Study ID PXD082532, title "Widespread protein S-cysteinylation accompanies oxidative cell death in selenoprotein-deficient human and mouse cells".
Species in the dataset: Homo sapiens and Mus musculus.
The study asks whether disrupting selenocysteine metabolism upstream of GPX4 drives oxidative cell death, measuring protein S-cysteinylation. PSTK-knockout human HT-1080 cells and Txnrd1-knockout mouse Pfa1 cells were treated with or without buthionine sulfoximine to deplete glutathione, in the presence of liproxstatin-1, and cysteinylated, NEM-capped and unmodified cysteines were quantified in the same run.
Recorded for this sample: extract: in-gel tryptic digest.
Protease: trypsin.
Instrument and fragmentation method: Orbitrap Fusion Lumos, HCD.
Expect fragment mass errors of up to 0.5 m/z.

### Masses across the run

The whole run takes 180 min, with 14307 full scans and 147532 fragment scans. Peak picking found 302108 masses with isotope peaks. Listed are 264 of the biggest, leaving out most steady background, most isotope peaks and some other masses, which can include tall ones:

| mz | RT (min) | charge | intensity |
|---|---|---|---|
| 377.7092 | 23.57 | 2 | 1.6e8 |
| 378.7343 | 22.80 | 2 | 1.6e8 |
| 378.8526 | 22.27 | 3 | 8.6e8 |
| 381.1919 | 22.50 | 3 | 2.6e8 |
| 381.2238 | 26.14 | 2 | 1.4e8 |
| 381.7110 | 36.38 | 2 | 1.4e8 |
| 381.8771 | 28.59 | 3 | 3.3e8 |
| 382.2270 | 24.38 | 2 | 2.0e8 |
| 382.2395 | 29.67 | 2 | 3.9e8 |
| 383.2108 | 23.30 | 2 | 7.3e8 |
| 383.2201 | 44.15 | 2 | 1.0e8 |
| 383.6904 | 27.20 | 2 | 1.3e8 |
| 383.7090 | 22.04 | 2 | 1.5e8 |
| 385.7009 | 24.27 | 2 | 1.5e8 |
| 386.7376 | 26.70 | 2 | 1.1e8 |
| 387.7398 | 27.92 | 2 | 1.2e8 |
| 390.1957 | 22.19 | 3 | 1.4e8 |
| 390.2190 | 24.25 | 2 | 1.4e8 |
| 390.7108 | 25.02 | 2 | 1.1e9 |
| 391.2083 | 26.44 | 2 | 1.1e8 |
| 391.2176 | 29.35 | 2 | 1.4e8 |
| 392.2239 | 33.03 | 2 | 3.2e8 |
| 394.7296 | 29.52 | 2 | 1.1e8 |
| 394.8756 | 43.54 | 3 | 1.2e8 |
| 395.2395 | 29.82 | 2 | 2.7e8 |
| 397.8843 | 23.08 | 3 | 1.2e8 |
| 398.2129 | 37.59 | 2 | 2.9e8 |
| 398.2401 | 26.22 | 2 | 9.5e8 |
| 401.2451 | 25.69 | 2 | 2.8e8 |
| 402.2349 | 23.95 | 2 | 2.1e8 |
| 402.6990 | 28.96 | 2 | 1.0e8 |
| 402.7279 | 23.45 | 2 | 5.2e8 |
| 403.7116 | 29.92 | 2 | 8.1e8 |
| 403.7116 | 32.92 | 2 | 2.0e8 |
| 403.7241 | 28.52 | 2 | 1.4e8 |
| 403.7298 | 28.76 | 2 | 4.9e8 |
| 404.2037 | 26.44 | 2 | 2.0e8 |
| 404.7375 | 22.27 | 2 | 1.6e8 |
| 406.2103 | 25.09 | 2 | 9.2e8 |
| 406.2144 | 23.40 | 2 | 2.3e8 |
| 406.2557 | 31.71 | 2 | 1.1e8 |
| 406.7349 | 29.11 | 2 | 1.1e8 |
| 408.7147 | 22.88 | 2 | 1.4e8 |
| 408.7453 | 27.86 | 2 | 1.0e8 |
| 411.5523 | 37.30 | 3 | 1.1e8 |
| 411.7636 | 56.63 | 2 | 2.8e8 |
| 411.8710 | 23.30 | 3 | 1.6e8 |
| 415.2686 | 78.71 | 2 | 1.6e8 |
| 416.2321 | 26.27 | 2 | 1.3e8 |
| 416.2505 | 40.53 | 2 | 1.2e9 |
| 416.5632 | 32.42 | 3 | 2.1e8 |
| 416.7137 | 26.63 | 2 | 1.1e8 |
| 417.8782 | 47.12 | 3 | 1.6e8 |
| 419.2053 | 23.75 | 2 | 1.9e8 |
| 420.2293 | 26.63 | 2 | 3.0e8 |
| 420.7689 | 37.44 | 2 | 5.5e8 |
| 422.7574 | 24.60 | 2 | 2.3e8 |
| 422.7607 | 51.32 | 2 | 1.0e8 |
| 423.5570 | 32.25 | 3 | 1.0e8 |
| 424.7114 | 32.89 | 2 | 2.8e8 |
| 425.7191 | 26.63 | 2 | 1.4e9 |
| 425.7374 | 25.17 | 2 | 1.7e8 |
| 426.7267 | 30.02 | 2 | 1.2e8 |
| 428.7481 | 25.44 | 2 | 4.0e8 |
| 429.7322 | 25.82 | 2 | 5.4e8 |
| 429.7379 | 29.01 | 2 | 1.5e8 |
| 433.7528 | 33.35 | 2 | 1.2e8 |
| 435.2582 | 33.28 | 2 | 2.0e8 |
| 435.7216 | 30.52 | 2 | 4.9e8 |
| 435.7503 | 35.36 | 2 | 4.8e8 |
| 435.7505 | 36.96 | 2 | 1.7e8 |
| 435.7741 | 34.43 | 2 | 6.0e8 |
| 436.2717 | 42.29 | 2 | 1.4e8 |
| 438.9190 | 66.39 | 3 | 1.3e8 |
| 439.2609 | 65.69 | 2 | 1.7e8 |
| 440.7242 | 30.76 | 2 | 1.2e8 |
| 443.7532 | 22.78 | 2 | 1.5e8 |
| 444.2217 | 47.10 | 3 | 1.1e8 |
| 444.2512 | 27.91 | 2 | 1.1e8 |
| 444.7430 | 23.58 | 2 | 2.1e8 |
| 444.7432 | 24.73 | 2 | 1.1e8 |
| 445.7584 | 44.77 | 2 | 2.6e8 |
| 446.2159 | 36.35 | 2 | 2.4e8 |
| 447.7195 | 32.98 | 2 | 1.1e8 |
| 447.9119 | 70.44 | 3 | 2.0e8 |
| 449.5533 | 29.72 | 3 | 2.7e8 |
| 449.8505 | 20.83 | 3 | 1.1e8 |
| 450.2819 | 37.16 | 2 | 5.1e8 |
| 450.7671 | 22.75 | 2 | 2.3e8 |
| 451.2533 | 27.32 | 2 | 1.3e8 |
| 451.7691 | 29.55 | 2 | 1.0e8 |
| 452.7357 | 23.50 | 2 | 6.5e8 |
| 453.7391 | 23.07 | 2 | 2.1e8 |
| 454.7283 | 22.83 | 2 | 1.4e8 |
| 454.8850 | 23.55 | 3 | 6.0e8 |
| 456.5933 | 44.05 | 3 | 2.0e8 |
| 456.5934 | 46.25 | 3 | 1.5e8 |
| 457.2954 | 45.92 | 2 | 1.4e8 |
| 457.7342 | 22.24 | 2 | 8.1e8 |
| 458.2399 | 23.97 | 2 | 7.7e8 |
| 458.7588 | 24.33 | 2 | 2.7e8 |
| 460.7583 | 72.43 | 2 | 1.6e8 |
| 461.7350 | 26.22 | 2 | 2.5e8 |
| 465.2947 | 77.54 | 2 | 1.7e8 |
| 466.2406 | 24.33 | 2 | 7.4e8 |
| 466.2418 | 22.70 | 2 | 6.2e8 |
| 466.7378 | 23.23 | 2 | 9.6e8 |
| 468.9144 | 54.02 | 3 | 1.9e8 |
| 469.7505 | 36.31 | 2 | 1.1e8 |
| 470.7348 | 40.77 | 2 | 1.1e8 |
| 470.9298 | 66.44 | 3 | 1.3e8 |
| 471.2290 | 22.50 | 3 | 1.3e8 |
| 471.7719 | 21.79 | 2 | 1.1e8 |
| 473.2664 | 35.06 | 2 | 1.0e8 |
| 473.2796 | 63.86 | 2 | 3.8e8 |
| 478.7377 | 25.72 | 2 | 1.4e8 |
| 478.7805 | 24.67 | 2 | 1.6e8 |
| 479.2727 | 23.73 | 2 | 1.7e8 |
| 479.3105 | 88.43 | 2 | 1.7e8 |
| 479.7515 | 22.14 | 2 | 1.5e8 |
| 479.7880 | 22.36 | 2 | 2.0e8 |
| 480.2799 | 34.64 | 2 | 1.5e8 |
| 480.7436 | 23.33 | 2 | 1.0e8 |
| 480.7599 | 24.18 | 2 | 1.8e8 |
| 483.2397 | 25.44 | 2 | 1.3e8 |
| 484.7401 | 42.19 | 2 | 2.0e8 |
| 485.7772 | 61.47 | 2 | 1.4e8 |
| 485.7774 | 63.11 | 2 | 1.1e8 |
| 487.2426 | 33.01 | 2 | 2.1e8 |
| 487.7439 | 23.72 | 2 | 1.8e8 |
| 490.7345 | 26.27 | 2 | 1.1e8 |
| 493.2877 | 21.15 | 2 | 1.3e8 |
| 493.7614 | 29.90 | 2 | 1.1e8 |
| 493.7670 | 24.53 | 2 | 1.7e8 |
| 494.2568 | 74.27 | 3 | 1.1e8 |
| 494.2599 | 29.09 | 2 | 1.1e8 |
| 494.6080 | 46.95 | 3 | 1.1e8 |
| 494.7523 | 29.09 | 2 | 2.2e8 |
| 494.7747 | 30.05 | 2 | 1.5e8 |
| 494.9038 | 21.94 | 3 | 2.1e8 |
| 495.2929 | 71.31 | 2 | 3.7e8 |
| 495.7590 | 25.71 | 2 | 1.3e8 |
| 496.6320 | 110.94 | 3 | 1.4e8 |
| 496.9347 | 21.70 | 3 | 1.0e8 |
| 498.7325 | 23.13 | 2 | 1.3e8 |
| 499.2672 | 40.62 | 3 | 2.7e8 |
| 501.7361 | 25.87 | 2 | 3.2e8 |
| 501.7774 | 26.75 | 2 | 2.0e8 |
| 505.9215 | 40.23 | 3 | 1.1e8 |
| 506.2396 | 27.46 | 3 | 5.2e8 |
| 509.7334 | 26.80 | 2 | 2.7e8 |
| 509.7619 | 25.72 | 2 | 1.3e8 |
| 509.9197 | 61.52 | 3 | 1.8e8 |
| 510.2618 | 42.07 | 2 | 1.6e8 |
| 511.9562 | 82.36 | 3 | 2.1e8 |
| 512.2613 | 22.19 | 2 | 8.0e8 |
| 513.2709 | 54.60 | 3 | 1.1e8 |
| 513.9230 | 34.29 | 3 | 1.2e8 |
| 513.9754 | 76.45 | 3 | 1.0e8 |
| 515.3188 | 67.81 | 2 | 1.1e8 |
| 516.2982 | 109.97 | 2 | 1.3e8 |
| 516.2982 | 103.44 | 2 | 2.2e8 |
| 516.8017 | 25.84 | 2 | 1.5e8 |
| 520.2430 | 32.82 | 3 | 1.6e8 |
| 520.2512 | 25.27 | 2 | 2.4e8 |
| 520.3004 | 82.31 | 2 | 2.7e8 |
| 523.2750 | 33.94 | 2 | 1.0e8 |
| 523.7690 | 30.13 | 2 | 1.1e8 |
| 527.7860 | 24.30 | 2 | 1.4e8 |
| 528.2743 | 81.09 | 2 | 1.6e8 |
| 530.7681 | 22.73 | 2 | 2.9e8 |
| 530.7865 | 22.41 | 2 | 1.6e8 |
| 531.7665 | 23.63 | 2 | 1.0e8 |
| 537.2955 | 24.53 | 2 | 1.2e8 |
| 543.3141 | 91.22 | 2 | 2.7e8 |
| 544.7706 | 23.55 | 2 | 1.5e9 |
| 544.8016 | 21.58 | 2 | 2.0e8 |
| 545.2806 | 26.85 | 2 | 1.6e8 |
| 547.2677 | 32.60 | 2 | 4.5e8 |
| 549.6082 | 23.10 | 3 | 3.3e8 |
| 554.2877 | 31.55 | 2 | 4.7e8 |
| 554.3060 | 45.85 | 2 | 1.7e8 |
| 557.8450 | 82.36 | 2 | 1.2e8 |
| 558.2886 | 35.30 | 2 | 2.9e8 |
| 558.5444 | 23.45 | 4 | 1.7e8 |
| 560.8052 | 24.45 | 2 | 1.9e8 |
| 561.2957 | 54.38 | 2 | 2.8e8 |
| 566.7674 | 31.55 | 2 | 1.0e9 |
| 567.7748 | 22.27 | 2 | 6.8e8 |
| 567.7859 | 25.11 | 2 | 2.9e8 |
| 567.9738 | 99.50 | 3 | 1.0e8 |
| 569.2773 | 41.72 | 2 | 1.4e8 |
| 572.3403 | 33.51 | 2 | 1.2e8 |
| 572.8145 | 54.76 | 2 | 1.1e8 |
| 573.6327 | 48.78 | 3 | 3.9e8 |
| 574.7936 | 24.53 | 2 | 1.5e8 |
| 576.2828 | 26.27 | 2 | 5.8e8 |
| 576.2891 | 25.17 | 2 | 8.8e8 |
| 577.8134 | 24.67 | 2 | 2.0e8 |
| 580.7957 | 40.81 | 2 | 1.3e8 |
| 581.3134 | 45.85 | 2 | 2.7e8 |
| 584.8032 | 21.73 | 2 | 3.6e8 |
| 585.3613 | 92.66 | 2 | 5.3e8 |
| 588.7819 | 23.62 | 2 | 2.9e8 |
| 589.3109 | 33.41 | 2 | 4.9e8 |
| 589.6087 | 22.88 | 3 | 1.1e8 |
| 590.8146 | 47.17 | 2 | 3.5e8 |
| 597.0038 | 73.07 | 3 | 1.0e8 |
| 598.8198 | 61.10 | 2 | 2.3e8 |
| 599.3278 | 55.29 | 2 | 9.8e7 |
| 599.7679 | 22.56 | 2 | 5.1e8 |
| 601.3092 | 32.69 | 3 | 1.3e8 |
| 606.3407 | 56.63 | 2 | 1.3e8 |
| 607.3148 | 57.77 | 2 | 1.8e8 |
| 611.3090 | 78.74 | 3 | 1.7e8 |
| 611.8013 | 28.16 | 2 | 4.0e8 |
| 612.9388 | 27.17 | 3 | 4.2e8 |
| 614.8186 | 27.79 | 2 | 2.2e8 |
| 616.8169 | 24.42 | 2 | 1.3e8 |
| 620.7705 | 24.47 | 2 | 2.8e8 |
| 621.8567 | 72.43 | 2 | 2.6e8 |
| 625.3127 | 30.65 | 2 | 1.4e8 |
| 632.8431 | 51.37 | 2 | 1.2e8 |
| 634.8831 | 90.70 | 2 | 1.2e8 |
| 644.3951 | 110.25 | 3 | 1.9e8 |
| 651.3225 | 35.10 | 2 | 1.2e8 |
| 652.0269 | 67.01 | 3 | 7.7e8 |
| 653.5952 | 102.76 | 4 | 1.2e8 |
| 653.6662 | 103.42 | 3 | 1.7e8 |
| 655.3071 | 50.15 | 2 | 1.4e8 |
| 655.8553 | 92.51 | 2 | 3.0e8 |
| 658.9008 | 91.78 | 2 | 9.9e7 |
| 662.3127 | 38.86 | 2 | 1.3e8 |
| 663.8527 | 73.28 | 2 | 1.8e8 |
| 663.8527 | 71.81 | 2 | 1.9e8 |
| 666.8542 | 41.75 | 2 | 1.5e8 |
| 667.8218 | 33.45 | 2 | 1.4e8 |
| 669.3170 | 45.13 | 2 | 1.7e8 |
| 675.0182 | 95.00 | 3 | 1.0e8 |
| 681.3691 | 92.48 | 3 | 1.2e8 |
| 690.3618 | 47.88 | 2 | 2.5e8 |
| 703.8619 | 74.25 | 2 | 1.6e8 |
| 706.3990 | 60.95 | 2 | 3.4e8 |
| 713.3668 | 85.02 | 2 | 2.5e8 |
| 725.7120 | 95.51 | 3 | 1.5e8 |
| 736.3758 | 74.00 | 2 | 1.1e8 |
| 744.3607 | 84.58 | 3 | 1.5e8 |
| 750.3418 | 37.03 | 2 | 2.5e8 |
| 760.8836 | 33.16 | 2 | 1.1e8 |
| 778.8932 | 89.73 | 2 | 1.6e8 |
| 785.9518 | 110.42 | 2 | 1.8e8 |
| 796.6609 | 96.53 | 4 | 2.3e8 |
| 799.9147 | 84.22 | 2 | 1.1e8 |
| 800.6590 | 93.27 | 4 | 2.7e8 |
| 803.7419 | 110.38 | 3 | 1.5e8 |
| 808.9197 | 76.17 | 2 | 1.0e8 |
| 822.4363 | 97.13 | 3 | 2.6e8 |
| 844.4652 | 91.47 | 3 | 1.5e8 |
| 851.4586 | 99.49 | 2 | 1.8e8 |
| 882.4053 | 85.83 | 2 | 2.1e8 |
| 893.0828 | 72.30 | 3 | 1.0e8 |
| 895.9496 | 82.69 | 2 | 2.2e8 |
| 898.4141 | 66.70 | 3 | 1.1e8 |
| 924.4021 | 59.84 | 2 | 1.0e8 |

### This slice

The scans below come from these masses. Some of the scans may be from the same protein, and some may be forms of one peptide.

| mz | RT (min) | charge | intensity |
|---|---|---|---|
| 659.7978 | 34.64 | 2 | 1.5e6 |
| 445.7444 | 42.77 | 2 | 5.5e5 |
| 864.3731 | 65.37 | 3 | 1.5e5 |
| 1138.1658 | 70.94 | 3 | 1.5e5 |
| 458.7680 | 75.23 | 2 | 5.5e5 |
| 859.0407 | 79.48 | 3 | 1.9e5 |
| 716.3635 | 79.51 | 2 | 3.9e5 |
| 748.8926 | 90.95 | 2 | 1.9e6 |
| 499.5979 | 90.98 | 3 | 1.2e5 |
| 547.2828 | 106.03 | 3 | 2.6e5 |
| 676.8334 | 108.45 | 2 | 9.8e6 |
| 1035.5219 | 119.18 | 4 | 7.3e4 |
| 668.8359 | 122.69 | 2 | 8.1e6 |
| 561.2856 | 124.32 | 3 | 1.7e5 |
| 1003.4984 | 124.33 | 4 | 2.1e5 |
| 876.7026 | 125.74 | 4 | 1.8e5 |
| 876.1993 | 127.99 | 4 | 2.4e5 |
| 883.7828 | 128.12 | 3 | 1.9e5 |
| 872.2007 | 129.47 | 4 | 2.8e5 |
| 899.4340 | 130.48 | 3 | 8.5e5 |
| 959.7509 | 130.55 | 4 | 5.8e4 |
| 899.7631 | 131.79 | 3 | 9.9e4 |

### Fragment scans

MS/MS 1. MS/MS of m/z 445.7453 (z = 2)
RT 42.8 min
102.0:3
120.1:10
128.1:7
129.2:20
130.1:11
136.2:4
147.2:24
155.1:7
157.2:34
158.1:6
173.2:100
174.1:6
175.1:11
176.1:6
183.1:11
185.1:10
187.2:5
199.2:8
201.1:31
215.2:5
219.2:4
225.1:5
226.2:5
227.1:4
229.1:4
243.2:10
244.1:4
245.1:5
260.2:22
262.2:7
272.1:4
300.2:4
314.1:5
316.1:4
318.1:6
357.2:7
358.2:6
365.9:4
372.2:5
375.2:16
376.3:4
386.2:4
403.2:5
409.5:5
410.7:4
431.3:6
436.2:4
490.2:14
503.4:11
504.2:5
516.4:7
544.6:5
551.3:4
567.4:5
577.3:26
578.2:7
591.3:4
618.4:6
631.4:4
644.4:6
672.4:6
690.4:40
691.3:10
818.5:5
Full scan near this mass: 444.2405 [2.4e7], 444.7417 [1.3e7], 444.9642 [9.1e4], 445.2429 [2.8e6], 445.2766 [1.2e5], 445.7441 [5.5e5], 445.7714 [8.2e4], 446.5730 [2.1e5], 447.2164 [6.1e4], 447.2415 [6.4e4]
Annotation:
147.2: y1
260.2: y2
375.2: y3
690.4: y6
201.1: b2
403.2: b4
516.4: b5
631.4: b6
129.2: y1-H2O
243.2: y2-NH3
357.2: y3-H2O
672.4: y6-H2O
183.1: b2-H2O
173.2: a2
376.3: y3 13C
691.3: y6 13C
Rank 1: [+42.0106]-ASTTLDIK, probable

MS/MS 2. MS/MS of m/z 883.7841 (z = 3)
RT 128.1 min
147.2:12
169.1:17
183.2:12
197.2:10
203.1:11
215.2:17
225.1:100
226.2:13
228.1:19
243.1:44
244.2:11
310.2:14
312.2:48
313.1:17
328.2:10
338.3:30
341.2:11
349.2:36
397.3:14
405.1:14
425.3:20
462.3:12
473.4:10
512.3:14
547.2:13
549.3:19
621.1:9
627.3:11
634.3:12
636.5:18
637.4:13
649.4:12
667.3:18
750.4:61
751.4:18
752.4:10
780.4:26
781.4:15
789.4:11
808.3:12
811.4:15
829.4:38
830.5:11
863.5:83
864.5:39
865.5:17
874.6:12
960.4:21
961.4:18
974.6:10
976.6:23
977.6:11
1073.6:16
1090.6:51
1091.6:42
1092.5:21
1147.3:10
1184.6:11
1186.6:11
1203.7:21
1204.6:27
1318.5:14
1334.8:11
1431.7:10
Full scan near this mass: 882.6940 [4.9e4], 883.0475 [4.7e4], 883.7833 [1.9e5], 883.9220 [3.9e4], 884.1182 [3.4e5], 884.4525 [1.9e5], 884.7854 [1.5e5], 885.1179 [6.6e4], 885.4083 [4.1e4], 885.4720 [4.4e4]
Annotation:
147.2: y1
349.2: y3
462.3: y4
549.3: y5
636.5: y6
750.4: y7
863.5: y8
976.6: y9
1090.6: y10
1203.7: y11
1334.8: y12
243.1: b2
667.3: b6
1184.6: b11
1073.6: y10-NH3
1186.6: y11-NH3
225.1: b2-H2O
338.3: b3-H2O
215.2: a2
328.2: a3
425.3: a4
649.4: b6-H2O or b12-H2O^2
780.4: b7 or b14^2
751.4: y7 13C
864.5: y8 13C
977.6: y9 13C
1091.6: y10 13C
Rank 1: [+42.0106]-ISIPVDISDSDMMLNIINSSITTK, favoured

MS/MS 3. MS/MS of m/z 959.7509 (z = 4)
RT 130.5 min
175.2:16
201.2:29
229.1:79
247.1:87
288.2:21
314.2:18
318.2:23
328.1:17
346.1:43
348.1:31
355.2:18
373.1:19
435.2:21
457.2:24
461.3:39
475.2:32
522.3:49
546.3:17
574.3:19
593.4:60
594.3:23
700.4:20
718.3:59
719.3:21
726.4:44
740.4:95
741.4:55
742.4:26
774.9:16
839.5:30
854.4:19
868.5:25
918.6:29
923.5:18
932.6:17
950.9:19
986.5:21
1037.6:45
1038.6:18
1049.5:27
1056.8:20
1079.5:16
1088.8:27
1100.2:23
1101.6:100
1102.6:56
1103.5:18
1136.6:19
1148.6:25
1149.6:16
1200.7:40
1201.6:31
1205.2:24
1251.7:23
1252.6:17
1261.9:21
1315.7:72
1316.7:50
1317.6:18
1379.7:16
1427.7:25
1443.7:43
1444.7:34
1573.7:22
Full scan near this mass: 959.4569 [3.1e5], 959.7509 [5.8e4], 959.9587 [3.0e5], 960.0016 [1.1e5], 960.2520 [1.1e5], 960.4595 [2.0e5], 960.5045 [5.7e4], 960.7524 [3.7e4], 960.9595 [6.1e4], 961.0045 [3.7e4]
Annotation:
726.4: y7
1049.5: y9
1148.6: y10
774.9: y14^2
918.6: y17^2
1056.8: y19^2
1100.2: y20^2
1205.2: y22^2
201.2: b2
348.1: b3
461.3: b4
574.3: b5
1427.7: b13
1261.9: y23^2 or y11
1149.6: y10 13C
Rank 1: AEFILPN[+0.9840]GQEVDLPISYLTSVSSLIVWHPANPAEK, favoured

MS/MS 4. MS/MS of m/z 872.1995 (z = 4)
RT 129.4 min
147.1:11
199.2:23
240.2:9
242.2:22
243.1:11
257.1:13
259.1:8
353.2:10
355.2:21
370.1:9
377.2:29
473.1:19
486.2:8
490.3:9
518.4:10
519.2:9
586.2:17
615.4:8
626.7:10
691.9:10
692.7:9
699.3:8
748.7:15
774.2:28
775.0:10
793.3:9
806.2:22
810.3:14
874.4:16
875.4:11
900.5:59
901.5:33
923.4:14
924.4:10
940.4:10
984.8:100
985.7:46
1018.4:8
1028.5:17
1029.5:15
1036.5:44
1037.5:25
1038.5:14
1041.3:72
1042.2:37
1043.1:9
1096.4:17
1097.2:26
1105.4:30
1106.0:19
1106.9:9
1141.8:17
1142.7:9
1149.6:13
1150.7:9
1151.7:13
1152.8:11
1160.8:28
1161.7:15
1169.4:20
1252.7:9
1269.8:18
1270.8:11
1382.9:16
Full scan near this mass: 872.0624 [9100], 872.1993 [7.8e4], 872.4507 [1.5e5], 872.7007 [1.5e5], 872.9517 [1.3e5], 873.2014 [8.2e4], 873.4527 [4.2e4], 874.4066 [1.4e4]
Annotation:
147.1: y1
377.2: y3
490.3: y4
900.5: y8
1028.5: y9
1141.8: y10
1269.8: y11
1382.9: y12
748.7: y13^2
806.2: y14^2
984.8: y16^2
1041.3: y17^2
1105.4: y18^2
1169.4: y19^2
355.2: b3
486.2: b4
615.4: b5
1036.5: b8
1149.6: b9
259.1: y2-NH3
1252.7: y11-NH3
1018.4: b8-H2O
199.2: a2
901.5: y8 13C
1037.5: b8 13C
1142.7: y10 13C
1150.7: b9 13C
1270.8: y11 13C
Rank 1: ILQMEEEYIQQLC[+125.0477]EDIIQLKPDVVITEK, secure

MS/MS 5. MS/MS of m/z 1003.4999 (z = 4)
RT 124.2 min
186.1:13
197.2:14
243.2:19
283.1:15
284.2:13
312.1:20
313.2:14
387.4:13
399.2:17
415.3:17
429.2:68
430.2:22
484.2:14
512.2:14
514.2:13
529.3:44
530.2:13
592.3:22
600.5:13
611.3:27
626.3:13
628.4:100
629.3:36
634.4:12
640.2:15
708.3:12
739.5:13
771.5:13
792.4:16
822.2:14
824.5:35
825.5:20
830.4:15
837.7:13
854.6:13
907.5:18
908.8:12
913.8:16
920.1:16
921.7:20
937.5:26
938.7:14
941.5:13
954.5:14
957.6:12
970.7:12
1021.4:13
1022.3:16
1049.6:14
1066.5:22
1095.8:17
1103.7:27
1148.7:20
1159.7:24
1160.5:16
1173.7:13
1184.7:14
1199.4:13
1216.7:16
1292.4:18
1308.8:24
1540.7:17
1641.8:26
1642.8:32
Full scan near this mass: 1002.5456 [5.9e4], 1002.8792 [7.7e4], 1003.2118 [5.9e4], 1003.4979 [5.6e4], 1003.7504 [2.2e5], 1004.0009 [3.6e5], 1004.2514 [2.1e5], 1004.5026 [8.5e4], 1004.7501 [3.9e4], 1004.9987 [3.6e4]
Annotation:
429.2: y4
592.3: y5
792.4: y7
907.5: y8
1540.7: y12
1641.8: y13
1021.4: y17^2
1159.7: y19^2
1308.8: y22^2
1199.4: y31^3
529.3: b5
628.4: b6
824.5: b8
937.5: b9
1066.5: b10
399.2: b4-NH3
512.2: b5-NH3
611.3: b6-NH3
708.3: b7-NH3
430.2: y4 13C
530.2: b5 13C
629.3: b6 13C
825.5: b8 13C
938.7: b9 13C
1642.8: y13 13C
Rank 1: NPFGLVPVLENSQGQLIYESAITC[+125.0477]EYLDEAYPGKK, secure

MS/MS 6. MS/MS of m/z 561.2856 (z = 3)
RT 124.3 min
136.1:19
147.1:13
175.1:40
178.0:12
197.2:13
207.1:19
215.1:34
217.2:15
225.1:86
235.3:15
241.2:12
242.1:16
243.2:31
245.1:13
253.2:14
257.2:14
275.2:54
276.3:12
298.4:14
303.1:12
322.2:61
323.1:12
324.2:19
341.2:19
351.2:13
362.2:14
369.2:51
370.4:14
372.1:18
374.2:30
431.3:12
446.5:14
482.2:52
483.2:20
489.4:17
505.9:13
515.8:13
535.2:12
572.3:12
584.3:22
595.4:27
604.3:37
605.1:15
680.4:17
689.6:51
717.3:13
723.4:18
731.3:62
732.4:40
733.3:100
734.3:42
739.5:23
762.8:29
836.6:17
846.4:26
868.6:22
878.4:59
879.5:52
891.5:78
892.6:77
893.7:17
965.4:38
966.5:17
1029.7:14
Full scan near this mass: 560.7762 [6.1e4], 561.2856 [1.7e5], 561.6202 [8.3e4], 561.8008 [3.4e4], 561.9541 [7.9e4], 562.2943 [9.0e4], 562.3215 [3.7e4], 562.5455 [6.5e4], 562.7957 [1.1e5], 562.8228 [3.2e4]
Annotation:
175.1: y1
303.1: y2
374.2: y3
489.4: y4
245.1: y4^2
604.3: y5
733.3: y6
846.4: y7
369.2: b2
482.2: b3
595.4: b4
723.4: b5
836.6: b6
351.2: b2-H2O
178.0: a1
341.2: a2
136.1: immonium Y
370.4: b2 13C
483.2: b3 13C
605.1: y5 13C
734.3: y6 13C
Rank 1: [+42.0106]-YYLIQLLEDDAQR, probable

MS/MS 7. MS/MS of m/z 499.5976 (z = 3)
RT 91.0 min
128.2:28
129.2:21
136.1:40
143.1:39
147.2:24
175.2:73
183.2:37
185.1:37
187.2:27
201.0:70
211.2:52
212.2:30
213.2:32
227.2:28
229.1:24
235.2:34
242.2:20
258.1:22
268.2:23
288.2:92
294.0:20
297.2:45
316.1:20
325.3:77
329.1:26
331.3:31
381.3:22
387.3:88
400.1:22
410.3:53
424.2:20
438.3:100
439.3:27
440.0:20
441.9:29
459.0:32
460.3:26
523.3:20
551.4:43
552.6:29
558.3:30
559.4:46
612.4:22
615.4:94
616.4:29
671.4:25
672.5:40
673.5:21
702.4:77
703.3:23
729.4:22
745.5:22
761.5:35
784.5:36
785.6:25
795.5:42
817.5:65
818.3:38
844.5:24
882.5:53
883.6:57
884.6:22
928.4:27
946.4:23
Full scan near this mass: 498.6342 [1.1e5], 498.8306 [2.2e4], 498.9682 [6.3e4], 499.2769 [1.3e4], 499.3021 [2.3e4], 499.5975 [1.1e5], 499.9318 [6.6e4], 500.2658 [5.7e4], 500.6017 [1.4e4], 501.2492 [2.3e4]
Annotation:
175.2: y1
288.2: y2
387.3: y3
615.4: y4
702.4: y5
817.5: y6
946.4: y7
211.2: b2
268.2: b3
325.3: b4
438.3: b5
551.4: b6
795.5: b8
882.5: b9
441.9: b9^2
928.4: y7-H2O
183.2: a2
439.3: b5 13C
616.4: y4 13C
703.3: y5 13C
818.3: y6 13C
Rank 1: IPGGIIEDSC[+125.0477]VLR, secure

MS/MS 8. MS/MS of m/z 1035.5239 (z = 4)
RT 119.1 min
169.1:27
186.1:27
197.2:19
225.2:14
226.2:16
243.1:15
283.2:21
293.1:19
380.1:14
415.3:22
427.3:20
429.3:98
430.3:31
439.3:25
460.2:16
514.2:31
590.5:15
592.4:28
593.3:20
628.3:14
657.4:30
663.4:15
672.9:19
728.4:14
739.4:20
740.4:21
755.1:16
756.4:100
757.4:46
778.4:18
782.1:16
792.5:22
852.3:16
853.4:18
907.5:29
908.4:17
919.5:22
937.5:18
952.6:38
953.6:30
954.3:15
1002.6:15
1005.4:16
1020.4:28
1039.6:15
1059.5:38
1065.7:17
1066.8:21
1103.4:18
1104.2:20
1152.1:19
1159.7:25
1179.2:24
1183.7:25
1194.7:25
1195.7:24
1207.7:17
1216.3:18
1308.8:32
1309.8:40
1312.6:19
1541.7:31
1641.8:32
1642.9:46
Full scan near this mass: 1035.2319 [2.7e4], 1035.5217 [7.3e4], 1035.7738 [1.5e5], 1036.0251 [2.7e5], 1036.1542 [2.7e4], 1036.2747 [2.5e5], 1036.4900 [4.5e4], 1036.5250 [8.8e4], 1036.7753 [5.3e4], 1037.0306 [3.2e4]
Compared with scan 5, this peptide measures about 128.10 Da heavier. Shared peaks include that scan's y4, y5, y7, y8, y13 and y19^2. Moved by the same mass: scan 5's b5 to 657.4 (b6 here), b6 to 756.4 (b7 here), b8 to 952.6 (b9 here), b9 to 1065.7 (b10 here), b10 to 1194.7 (b11 here).
Annotation:
429.3: y4
592.4: y5
663.4: y6
792.5: y7
907.5: y8
1183.7: y10
1312.6: y11
1641.8: y13
1103.4: y18^2
1159.7: y19^2
1216.3: y20^2
243.1: b2
657.4: b6
756.4: b7
853.4: b8
427.3: b8^2
952.6: b9
1065.7: b10
1194.7: b11
1002.6: y9-H2O
225.2: b2-H2O
226.2: b2-NH3
739.4: b7-NH3
1308.8: y22^2 or b12
430.3: y4 13C
757.4: b7 13C
908.4: y8 13C
953.6: b9 13C
1195.7: b11 13C
Rank 1: KNPFGLVPVLENSQGQLIYESAITC[+125.0477]EYLDEAYPGKK, secure

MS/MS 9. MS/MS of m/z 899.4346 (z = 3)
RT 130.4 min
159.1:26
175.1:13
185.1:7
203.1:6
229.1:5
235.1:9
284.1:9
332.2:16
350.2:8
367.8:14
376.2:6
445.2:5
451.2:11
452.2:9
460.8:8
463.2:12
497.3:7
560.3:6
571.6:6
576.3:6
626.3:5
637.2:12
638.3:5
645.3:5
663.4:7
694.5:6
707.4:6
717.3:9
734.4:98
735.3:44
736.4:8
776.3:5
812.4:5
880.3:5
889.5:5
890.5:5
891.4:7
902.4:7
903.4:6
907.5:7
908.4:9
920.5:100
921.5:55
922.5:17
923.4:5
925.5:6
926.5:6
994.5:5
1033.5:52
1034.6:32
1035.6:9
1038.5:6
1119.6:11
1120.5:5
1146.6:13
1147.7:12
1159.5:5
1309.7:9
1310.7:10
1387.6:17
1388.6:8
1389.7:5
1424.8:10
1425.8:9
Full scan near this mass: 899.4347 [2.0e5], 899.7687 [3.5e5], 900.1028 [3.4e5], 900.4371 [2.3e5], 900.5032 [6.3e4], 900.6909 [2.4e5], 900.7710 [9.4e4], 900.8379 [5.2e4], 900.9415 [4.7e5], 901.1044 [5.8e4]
Annotation:
175.1: y1
451.2: y3
734.4: y5
367.8: y5^2
920.5: y6
460.8: y6^2
1033.5: y7
1146.6: y8
1309.7: y9
1424.8: y10
203.1: b2
350.2: b3
497.3: b4
812.4: b8
925.5: b9
463.2: b9^2
1159.5: b11
1387.6: b13
694.5: b13^2
717.3: y5-NH3
902.4: y6-H2O
185.1: b2-H2O
332.2: b3-H2O
707.4: b7-H2O
907.5: b9-H2O
908.4: b9-NH3
994.5: b10-H2O
637.2: y4 or b12^2
159.1: immonium W
735.3: y5 13C
921.5: y6 13C
1034.6: y7 13C
1388.6: b13 13C
1425.8: y10 13C
Rank 1: TTFFGGNSISM[+15.9949]IDYLIWPWFER, secure

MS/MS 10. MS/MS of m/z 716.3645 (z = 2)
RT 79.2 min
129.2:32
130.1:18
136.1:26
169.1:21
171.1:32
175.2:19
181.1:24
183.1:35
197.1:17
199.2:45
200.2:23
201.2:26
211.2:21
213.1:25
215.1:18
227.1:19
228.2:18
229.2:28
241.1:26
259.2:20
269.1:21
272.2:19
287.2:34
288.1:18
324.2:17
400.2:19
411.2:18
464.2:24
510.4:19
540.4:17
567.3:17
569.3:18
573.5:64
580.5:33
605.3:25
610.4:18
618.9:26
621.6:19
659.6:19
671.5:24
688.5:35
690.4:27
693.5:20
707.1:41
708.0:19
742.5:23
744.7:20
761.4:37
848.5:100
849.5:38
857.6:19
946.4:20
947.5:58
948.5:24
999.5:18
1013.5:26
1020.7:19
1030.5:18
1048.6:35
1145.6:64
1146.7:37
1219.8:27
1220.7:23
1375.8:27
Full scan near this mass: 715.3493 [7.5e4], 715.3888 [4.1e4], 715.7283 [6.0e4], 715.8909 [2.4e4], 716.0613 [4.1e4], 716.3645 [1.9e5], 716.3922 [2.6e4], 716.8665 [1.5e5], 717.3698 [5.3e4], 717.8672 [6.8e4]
Annotation:
464.2: y4
690.4: y6
761.4: y7
848.5: y8
947.5: y9
1048.6: y10
1145.6: y11
573.5: y11^2
287.2: b2
129.2: y1-H2O
1030.5: y10-H2O
269.1: b2-H2O
259.2: a2 or y2-NH3
707.1: precursor-H2O^2
849.5: y8 13C
948.5: y9 13C
1146.7: y11 13C
Rank 1: [+42.0106]-EDPTVSALLTSEK, favoured

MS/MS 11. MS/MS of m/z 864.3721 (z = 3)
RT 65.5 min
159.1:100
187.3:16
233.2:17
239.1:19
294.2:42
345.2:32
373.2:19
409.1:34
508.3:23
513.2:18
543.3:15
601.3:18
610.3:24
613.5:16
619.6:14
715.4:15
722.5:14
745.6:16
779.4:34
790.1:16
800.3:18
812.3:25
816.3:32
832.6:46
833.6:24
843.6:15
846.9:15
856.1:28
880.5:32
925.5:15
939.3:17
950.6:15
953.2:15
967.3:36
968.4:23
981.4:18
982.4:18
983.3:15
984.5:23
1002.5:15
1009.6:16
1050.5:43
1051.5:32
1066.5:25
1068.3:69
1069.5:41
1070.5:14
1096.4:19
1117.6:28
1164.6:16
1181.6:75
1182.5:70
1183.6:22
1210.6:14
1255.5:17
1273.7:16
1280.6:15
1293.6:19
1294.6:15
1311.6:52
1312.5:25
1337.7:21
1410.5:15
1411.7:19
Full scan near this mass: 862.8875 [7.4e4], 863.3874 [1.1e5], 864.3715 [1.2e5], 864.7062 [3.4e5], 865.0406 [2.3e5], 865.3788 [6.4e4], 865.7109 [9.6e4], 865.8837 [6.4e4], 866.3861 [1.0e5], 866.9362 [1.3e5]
Annotation:
294.2: y2
409.1: y3
508.3: y4
722.5: y6
779.4: y7
880.5: y8
1009.6: y9
1066.5: y10
1181.6: y11
1280.6: y12
1337.7: y13
239.1: b2
610.3: b5
967.3: b7
1311.6: b10
1410.5: b11
1164.6: y11-NH3
982.4: y17-H2O^2
1050.5: b8-H2O
1293.6: b10-H2O
159.1: immonium W
968.4: b7 13C
1051.5: b8-H2O 13C
1182.5: y11 13C
1294.6: b10-H2O 13C
1312.5: b10 13C
Rank 1: HTQENC[+125.0477]ETWGVN[+0.9840]GETGTLVDM[+15.9949]K, secure

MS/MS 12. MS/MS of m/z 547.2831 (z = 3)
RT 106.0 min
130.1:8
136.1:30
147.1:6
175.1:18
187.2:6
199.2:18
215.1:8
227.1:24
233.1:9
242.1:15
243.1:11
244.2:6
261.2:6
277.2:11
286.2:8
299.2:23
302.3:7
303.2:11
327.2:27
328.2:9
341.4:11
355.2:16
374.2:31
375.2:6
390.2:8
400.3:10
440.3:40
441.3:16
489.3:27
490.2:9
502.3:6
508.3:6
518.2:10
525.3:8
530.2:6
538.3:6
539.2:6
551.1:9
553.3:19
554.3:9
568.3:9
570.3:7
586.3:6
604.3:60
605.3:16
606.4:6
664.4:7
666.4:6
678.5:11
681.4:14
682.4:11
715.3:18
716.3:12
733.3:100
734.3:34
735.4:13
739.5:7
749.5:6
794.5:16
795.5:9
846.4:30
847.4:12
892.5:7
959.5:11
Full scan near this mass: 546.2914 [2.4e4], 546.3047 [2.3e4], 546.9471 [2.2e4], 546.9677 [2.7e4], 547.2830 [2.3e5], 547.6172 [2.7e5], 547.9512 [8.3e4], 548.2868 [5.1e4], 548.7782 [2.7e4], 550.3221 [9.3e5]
Against scan 6, the neutral mass is about 42.01 Da lighter. The peaks in common include scan 6's y1, y2, y3, y4, y5, y6 and y7. Moved by the same mass: that scan's b2 to 327.2, b3 to 440.3, b4 to 553.3, b5 to 681.4, b6 to 794.5.
Annotation:
175.1: y1
303.2: y2
374.2: y3
489.3: y4
604.3: y5
733.3: y6
846.4: y7
959.5: y8
327.2: b2
440.3: b3
553.3: b4
681.4: b5
794.5: b6
286.2: y2-NH3
586.3: y5-H2O
715.3: y6-H2O
664.4: b5-NH3
299.2: a2
136.1: immonium Y
375.2: y3 13C
441.3: b3 13C
490.2: y4 13C
554.3: b4 13C
605.3: y5 13C
734.3: y6 13C
795.5: b6 13C
847.4: y7 13C
Rank 1: YYLIQLLEDDAQR, secure

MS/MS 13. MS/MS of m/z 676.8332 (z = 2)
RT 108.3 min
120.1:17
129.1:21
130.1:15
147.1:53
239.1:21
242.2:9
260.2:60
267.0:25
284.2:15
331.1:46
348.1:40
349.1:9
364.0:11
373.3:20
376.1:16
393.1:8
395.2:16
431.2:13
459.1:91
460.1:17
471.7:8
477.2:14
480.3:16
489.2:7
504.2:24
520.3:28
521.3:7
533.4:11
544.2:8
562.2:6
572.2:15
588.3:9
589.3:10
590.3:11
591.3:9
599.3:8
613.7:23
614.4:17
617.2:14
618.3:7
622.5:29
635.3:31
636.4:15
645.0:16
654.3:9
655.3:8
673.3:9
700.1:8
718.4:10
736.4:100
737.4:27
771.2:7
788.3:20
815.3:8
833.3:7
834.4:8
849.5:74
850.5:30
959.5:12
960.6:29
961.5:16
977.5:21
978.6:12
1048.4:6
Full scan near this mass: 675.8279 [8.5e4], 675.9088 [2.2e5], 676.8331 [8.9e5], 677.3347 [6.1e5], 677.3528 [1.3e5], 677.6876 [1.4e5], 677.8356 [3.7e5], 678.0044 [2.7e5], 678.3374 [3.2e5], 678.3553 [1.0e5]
Annotation:
147.1: y1
260.2: y2
373.3: y3
520.3: y4
635.3: y5
736.4: y6
849.5: y7
977.5: y8
489.2: y8^2
376.1: b2
504.2: b3
617.2: b4
833.3: b6
129.1: y1-H2O
242.2: y2-H2O
959.5: y8-H2O
960.6: y8-NH3
599.3: b4-H2O
815.3: b6-H2O
348.1: a2
589.3: a4
718.4: b5 or y6-H2O
120.1: immonium F
521.3: y4 13C
636.4: y5 13C
737.4: y6 13C
850.5: y7 13C
961.5: y8-NH3 13C
978.6: y8 13C
Rank 1: C[+125.0477]M[+15.9949]QLTDFILK, secure

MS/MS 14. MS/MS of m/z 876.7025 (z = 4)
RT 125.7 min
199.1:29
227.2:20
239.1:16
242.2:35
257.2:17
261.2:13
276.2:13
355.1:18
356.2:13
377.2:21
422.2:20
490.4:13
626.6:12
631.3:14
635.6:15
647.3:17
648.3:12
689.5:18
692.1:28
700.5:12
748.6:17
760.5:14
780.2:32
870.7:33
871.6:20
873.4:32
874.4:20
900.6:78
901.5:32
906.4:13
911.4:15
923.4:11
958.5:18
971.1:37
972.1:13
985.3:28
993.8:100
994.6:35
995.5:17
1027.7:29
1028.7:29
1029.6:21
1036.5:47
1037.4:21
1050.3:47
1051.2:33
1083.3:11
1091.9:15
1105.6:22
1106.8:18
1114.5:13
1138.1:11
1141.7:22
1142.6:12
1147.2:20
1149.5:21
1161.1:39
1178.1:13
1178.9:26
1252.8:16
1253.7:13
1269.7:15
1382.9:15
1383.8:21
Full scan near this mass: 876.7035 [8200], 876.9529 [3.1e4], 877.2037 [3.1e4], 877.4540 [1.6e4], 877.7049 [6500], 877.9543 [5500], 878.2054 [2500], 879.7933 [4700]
Annotation:
276.2: y2
377.2: y3
490.4: y4
900.6: y8
1028.7: y9
1141.7: y10
1269.7: y11
635.6: y11^2
1382.9: y12
692.1: y12^2
748.6: y13^2
870.7: y15^2
1105.6: y18^2
780.2: y19^3
1050.3: y25^3
227.2: b2
355.1: b3
631.3: b5
760.5: b6
1252.8: y11-NH3
199.1: a2
901.5: y8 13C
1029.6: y9 13C
1142.6: y10 13C
1253.7: y11-NH3 13C
Rank 1: ILQM[+15.9949]EEEYIQQLC[+125.0477]EDIIQLKPDVVITEK as its M+2 isotope, secure

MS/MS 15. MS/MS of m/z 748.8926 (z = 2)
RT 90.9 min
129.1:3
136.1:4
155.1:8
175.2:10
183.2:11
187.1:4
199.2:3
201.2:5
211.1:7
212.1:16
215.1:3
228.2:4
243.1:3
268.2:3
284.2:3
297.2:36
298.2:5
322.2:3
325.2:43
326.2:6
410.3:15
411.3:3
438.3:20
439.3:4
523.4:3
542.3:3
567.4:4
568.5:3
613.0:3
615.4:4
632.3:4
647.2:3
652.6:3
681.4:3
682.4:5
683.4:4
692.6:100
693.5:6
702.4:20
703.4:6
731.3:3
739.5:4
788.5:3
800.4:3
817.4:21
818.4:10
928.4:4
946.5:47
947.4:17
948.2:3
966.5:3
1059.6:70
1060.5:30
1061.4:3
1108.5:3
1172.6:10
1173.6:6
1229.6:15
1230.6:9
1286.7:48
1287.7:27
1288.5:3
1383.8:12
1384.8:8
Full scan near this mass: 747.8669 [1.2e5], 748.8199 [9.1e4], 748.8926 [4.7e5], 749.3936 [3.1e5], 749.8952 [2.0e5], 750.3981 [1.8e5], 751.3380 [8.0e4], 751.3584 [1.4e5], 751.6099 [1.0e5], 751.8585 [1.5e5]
Same neutral mass as scan 7, at another charge and at about the same time. Shared peaks include scan 7's b3, b4, b5, y1, y4, y5, y6 and y7.
Annotation:
175.2: y1
615.4: y4
702.4: y5
817.4: y6
946.5: y7
1059.6: y8
1172.6: y9
1229.6: y10
1286.7: y11
1383.8: y12
692.6: y12^2
211.1: b2
268.2: b3
325.2: b4
438.3: b5
800.4: y6-NH3
928.4: y7-H2O
183.2: a2
297.2: a4
410.3: a5
523.4: a6
439.3: b5 13C
703.4: y5 13C
818.4: y6 13C
947.4: y7 13C
1060.5: y8 13C
1173.6: y9 13C
1230.6: y10 13C
1287.7: y11 13C
1384.8: y12 13C
Rank 1: IPGGIIEDSC[+125.0477]VLR, secure

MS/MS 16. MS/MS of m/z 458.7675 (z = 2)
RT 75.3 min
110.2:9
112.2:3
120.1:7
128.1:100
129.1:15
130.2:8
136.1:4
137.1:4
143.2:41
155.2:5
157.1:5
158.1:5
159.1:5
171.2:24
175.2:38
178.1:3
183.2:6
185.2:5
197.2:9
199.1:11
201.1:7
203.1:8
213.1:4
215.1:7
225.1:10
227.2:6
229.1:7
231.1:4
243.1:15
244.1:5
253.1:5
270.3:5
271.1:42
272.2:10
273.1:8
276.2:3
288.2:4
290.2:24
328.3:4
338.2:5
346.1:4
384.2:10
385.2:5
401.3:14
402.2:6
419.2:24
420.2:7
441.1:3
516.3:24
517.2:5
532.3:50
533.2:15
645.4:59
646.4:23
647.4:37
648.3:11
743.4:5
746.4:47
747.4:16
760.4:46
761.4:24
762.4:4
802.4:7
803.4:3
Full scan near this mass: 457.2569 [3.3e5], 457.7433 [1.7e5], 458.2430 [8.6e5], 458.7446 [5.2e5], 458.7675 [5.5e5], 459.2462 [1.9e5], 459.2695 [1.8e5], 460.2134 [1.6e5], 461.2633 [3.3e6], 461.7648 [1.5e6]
Annotation:
175.2: y1
288.2: y2
401.3: y3
532.3: y4
645.4: y5
201.1: b2
272.2: b3
516.3: b5
157.1: y1-H2O
158.1: y1-NH3
271.1: y2-NH3
384.2: y3-NH3
183.2: b2-H2O
517.2: b5 13C
533.2: y4 13C
646.4: y5 13C
Rank 1: LSALMIP[+15.9949]R, uncertain; or LSALM[+15.9949]IPR, outside chance
Positional isomers that this scan does not fully resolve.

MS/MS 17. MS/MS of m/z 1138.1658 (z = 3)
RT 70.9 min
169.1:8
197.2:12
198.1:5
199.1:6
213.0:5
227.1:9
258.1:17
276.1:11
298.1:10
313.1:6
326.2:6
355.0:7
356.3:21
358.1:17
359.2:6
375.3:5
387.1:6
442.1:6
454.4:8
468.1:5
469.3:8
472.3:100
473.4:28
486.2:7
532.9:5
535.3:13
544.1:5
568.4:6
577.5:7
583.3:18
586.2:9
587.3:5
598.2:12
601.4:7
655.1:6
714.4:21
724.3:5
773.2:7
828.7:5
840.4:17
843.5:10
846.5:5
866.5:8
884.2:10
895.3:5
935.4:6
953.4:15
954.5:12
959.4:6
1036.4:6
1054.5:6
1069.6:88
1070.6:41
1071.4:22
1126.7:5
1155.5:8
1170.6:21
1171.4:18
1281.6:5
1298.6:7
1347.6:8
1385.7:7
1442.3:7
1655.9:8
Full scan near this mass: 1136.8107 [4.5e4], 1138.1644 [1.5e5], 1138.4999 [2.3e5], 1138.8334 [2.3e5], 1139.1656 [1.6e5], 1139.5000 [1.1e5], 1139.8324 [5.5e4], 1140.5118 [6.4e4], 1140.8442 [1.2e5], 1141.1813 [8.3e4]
Annotation:
276.1: y2
375.3: y3
472.3: y4
601.4: y5
714.4: y6
843.5: y7
1069.6: y9
535.3: y9^2
1170.6: y10
1298.6: y11
1655.9: y13
442.1: b5
840.4: b9
953.4: b10
1054.5: b11
1155.5: b12
1385.7: b14
258.1: y2-H2O
583.3: y5-H2O
1281.6: y11-NH3
935.4: b10-H2O
1036.4: b11-H2O
358.1: y6^2 or y3-NH3
473.4: y4 13C
1070.6: y9 13C
1171.4: y10 13C
Rank 1: GPAESPDEGITTTEGEGEC[+125.0477]EQTPEELEPVEK, secure

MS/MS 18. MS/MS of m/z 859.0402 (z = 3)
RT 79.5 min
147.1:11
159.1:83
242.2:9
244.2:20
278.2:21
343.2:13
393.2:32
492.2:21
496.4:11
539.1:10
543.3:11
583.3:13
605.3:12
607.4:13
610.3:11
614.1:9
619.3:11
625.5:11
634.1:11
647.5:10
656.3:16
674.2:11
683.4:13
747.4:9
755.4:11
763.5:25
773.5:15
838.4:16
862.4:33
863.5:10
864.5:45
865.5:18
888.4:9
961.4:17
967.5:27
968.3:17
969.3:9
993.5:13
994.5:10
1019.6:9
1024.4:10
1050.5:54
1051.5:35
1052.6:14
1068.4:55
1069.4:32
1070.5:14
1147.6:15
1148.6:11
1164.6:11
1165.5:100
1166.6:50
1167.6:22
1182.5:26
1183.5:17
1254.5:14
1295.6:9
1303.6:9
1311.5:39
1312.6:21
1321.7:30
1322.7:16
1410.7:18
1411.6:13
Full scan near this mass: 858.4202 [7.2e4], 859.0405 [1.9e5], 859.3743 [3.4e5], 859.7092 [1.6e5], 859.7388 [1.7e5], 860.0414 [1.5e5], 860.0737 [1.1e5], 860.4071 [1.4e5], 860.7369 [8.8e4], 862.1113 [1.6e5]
Compared with scan 11, the neutral mass is about 16.00 Da lighter. Shared peaks include scan 11's b5, b7, b10 and b11. Shifted by that mass: that scan's y2 to 278.2, y3 to 393.2, y4 to 492.2, y7 to 763.5, y8 to 864.5.
Annotation:
147.1: y1
278.2: y2
393.2: y3
492.2: y4
605.3: y5
763.5: y7
864.5: y8
993.5: y9
1050.5: y10
1165.5: y11
583.3: y11^2
1321.7: y13
496.4: b4
610.3: b5
838.4: b6
967.5: b7
1068.4: b8
1254.5: b9
1311.5: b10
656.3: b10^2
1410.7: b11
1147.6: y11-H2O
159.1: immonium W
865.5: y8 13C
968.3: b7 13C
994.5: y9 13C
1051.5: y10 13C
1069.4: b8 13C
1148.6: y11-H2O 13C
1166.6: y11 13C
1312.6: b10 13C
1322.7: y13 13C
1411.6: b11 13C
Rank 1: HTQENC[+125.0477]ETWGVN[+0.9840]GETGTLVDMK, probable

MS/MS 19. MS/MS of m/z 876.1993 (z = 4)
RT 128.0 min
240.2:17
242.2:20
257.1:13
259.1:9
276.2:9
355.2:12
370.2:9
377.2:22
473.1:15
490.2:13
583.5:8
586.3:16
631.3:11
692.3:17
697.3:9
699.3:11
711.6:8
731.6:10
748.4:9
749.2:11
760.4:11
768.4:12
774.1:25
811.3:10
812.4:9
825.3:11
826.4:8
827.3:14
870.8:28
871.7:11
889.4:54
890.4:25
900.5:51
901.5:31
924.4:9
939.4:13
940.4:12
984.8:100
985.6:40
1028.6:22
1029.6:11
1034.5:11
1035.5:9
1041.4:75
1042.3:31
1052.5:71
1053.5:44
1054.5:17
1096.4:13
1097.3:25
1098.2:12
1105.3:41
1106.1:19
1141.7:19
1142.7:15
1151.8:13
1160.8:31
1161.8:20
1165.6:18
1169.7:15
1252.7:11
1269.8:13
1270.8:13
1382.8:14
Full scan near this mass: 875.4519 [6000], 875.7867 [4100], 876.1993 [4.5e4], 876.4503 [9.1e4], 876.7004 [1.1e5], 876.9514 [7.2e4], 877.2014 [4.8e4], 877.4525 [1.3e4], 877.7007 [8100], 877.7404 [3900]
Relative to scan 4, this peptide measures about 16.00 Da heavier. The peaks in common include scan 4's y9, y10, y11, y12, y13^2, y16^2, y17^2 and y18^2. Shifted by that mass: scan 4's b5 to 631.3, b8 to 1052.5, b9 to 1165.6.
Annotation:
276.2: y2
377.2: y3
490.2: y4
900.5: y8
1028.6: y9
1141.7: y10
1269.8: y11
1382.8: y12
748.4: y13^2
870.8: y15^2
984.8: y16^2
1041.4: y17^2
1105.3: y18^2
355.2: b3
631.3: b5
760.4: b6
889.4: b7
1052.5: b8
1165.6: b9
1252.7: y11-NH3
1034.5: b8-H2O
890.4: b7 13C
901.5: y8 13C
1029.6: y9 13C
1053.5: b8 13C
1142.7: y10 13C
1270.8: y11 13C
Rank 1: ILQM[+15.9949]EEEYIQQLC[+125.0477]EDIIQLKPDVVITEK, secure

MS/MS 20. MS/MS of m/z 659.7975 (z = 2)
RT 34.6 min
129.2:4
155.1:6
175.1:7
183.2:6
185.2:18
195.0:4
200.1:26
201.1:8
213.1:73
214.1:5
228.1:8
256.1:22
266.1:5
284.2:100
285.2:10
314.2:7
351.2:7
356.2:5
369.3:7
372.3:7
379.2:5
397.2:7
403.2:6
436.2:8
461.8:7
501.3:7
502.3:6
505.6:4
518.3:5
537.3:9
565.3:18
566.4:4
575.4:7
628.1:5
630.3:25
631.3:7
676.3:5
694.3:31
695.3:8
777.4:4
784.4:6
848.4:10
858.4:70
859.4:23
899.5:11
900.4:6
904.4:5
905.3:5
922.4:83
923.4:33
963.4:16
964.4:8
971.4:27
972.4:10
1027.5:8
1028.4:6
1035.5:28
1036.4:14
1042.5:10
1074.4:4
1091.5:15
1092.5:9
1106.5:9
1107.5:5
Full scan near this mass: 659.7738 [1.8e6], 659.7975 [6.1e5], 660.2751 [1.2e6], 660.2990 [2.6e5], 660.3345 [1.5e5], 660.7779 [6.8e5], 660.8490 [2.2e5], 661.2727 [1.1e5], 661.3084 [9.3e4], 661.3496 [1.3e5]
Annotation:
175.1: y1
403.2: y2
630.3: y4
777.4: y5
848.4: y6
963.4: y7
1091.5: y8
228.1: b2
356.2: b3
1074.4: y8-NH3
537.3: y8-H2O^2
899.5: b8-NH3
200.1: a2
631.3: y4 13C
900.4: b8-NH3 13C
964.4: y7 13C
1092.5: y8 13C
Rank 1: NLQDAM[+15.9949]QVC[+125.0477]R, probable

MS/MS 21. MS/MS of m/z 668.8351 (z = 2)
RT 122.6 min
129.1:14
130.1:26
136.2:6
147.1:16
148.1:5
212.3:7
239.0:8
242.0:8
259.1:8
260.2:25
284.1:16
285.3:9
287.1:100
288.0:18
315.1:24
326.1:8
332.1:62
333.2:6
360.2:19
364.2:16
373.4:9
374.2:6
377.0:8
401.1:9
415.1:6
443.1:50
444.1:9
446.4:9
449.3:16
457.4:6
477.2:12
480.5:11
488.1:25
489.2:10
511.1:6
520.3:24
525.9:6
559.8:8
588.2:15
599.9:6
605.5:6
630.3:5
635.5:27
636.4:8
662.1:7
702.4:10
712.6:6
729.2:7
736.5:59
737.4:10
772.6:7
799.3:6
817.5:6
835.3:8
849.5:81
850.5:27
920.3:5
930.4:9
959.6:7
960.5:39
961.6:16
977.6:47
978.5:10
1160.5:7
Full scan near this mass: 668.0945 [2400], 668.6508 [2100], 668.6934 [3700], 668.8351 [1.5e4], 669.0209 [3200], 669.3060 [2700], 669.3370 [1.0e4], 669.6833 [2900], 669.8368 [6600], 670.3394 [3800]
Relative to scan 13, this peptide measures about 16.00 Da lighter. Shared peaks include scan 13's y1, y2, y3, y4, y5, y6, y7 and y8. Moved by the same mass: that scan's b2 to 360.2, b3 to 488.1, b6 to 817.5.
Annotation:
147.1: y1
260.2: y2
373.4: y3
520.3: y4
635.5: y5
736.5: y6
849.5: y7
977.6: y8
360.2: b2
488.1: b3
702.4: b5
817.5: b6
129.1: y1-H2O
130.1: y1-NH3
959.6: y8-H2O
960.5: y8-NH3
799.3: b6-H2O
332.1: a2
489.2: b3 13C
636.4: y5 13C
737.4: y6 13C
850.5: y7 13C
961.6: y8-NH3 13C
978.5: y8 13C
Rank 1: C[+125.0477]MQLTDFILK, secure

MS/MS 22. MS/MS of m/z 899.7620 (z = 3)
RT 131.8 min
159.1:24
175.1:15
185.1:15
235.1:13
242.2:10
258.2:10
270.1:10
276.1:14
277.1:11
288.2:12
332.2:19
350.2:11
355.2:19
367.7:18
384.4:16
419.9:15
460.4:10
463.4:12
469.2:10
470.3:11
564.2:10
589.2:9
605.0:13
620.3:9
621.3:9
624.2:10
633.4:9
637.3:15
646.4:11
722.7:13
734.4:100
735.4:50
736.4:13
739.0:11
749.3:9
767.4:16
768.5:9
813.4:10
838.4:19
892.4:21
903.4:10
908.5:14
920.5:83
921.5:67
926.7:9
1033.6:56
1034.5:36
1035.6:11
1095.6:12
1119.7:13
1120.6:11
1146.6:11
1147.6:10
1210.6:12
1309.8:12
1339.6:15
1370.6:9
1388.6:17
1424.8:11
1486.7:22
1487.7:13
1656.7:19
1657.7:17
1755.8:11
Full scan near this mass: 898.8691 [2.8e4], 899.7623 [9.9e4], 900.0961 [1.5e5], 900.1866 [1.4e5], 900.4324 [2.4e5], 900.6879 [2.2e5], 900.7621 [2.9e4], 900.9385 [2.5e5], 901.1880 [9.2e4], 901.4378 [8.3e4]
Compared with scan 9, this peptide measures about 0.98 Da heavier. The peaks in common include scan 9's y1, y5, y5^2, y6, y7, y8, y9 and y10.
Annotation:
175.1: y1
637.3: y4
734.4: y5
367.7: y5^2
920.5: y6
1033.6: y7
1146.6: y8
1309.8: y9
1424.8: y10
350.2: b3
813.4: b8
1388.6: b13
620.3: y4-NH3
903.4: y6-NH3
185.1: b2-H2O
332.2: b3-H2O
908.5: b9-H2O
1370.6: b13-H2O
767.4: b14-H2O^2
469.2: a4
159.1: immonium W
735.4: y5 13C
1034.5: y7 13C
1147.6: y8 13C
Rank 1: TTFFGGN[+0.9840]SISM[+15.9949]IDYLIWPWFER, probable

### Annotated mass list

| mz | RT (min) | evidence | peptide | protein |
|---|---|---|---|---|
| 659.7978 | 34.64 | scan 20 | NLQDAM[+15.9949]QVC[+125.0477]R | CCT3 |
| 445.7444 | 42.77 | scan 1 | [+42.0106]-ASTTLDIK | MAP1B |
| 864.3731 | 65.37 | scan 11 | HTQENC[+125.0477]ETWGVN[+0.9840]GETGTLVDM[+15.9949]K | CCT3 |
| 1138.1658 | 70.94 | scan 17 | GPAESPDEGITTTEGEGEC[+125.0477]EQTPEELEPVEK | MAP1B |
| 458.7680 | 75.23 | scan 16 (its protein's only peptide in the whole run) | LSALMIP[+15.9949]R (site uncertain) | Catsperd (rests on one peptide) |
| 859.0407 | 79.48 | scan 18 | HTQENC[+125.0477]ETWGVN[+0.9840]GETGTLVDMK | CCT3 |
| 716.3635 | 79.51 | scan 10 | [+42.0106]-EDPTVSALLTSEK (uncertain) | GSTO1, if the peptide is right |
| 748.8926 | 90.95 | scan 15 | IPGGIIEDSC[+125.0477]VLR | CCT3 |
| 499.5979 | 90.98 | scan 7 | IPGGIIEDSC[+125.0477]VLR | CCT3 |
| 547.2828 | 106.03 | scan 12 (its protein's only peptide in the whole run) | YYLIQLLEDDAQR | PARP2 (rests on one peptide) |
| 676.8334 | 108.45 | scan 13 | C[+125.0477]M[+15.9949]QLTDFILK | RPL14 |
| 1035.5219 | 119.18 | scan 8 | KNPFGLVPVLENSQGQLIYESAITC[+125.0477]EYLDEAYPGKK | GSTO1 |
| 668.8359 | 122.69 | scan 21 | C[+125.0477]MQLTDFILK | RPL14 |
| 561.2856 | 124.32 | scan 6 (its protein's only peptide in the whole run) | [+42.0106]-YYLIQLLEDDAQR | PARP2 (rests on one peptide) |
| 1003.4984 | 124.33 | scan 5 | NPFGLVPVLENSQGQLIYESAITC[+125.0477]EYLDEAYPGKK | GSTO1 |
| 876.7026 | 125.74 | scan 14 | ILQM[+15.9949]EEEYIQQLC[+125.0477]EDIIQLKPDVVITEK as its M+2 isotope | CCT3 |
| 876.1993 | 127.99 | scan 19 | ILQM[+15.9949]EEEYIQQLC[+125.0477]EDIIQLKPDVVITEK | CCT3 |
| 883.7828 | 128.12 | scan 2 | [+42.0106]-ISIPVDISDSDMMLNIINSSITTK (uncertain) | CCT3, if the peptide is right |
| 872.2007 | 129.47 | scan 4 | ILQMEEEYIQQLC[+125.0477]EDIIQLKPDVVITEK | CCT3 |
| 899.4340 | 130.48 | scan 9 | TTFFGGNSISM[+15.9949]IDYLIWPWFER | GSTO1 |
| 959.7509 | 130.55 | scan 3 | AEFILPN[+0.9840]GQEVDLPISYLTSVSSLIVWHPANPAEK (uncertain) | MAP1B, if the peptide is right |
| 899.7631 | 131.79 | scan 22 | TTFFGGN[+0.9840]SISM[+15.9949]IDYLIWPWFER | GSTO1 |

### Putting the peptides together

- Scans 1 and 17: 2 peptides of Microtubule-associated protein 1B (MAP1B, P46821, Homo sapiens). These scans cover residues 887-917 and 1233-1240 of its 2468 residues. Scan 3 may belong here too.
- Scans 4, 7, 11, 14, 15, 18, 19 and 20: 4 peptides of T-complex protein 1 subunit gamma (CCT3, P49368, Homo sapiens). These scans cover residues 204-216, 267-294, 390-399 and 470-491 of its 545 residues. Scan 2 may belong here too.
- Scans 5, 8, 9 and 22: 3 peptides of Glutathione S-transferase omega-1 (GSTO1, P78417, Homo sapiens). These scans cover residues 66-101 and 162-183 of its 241 residues. Scan 10 may belong here too.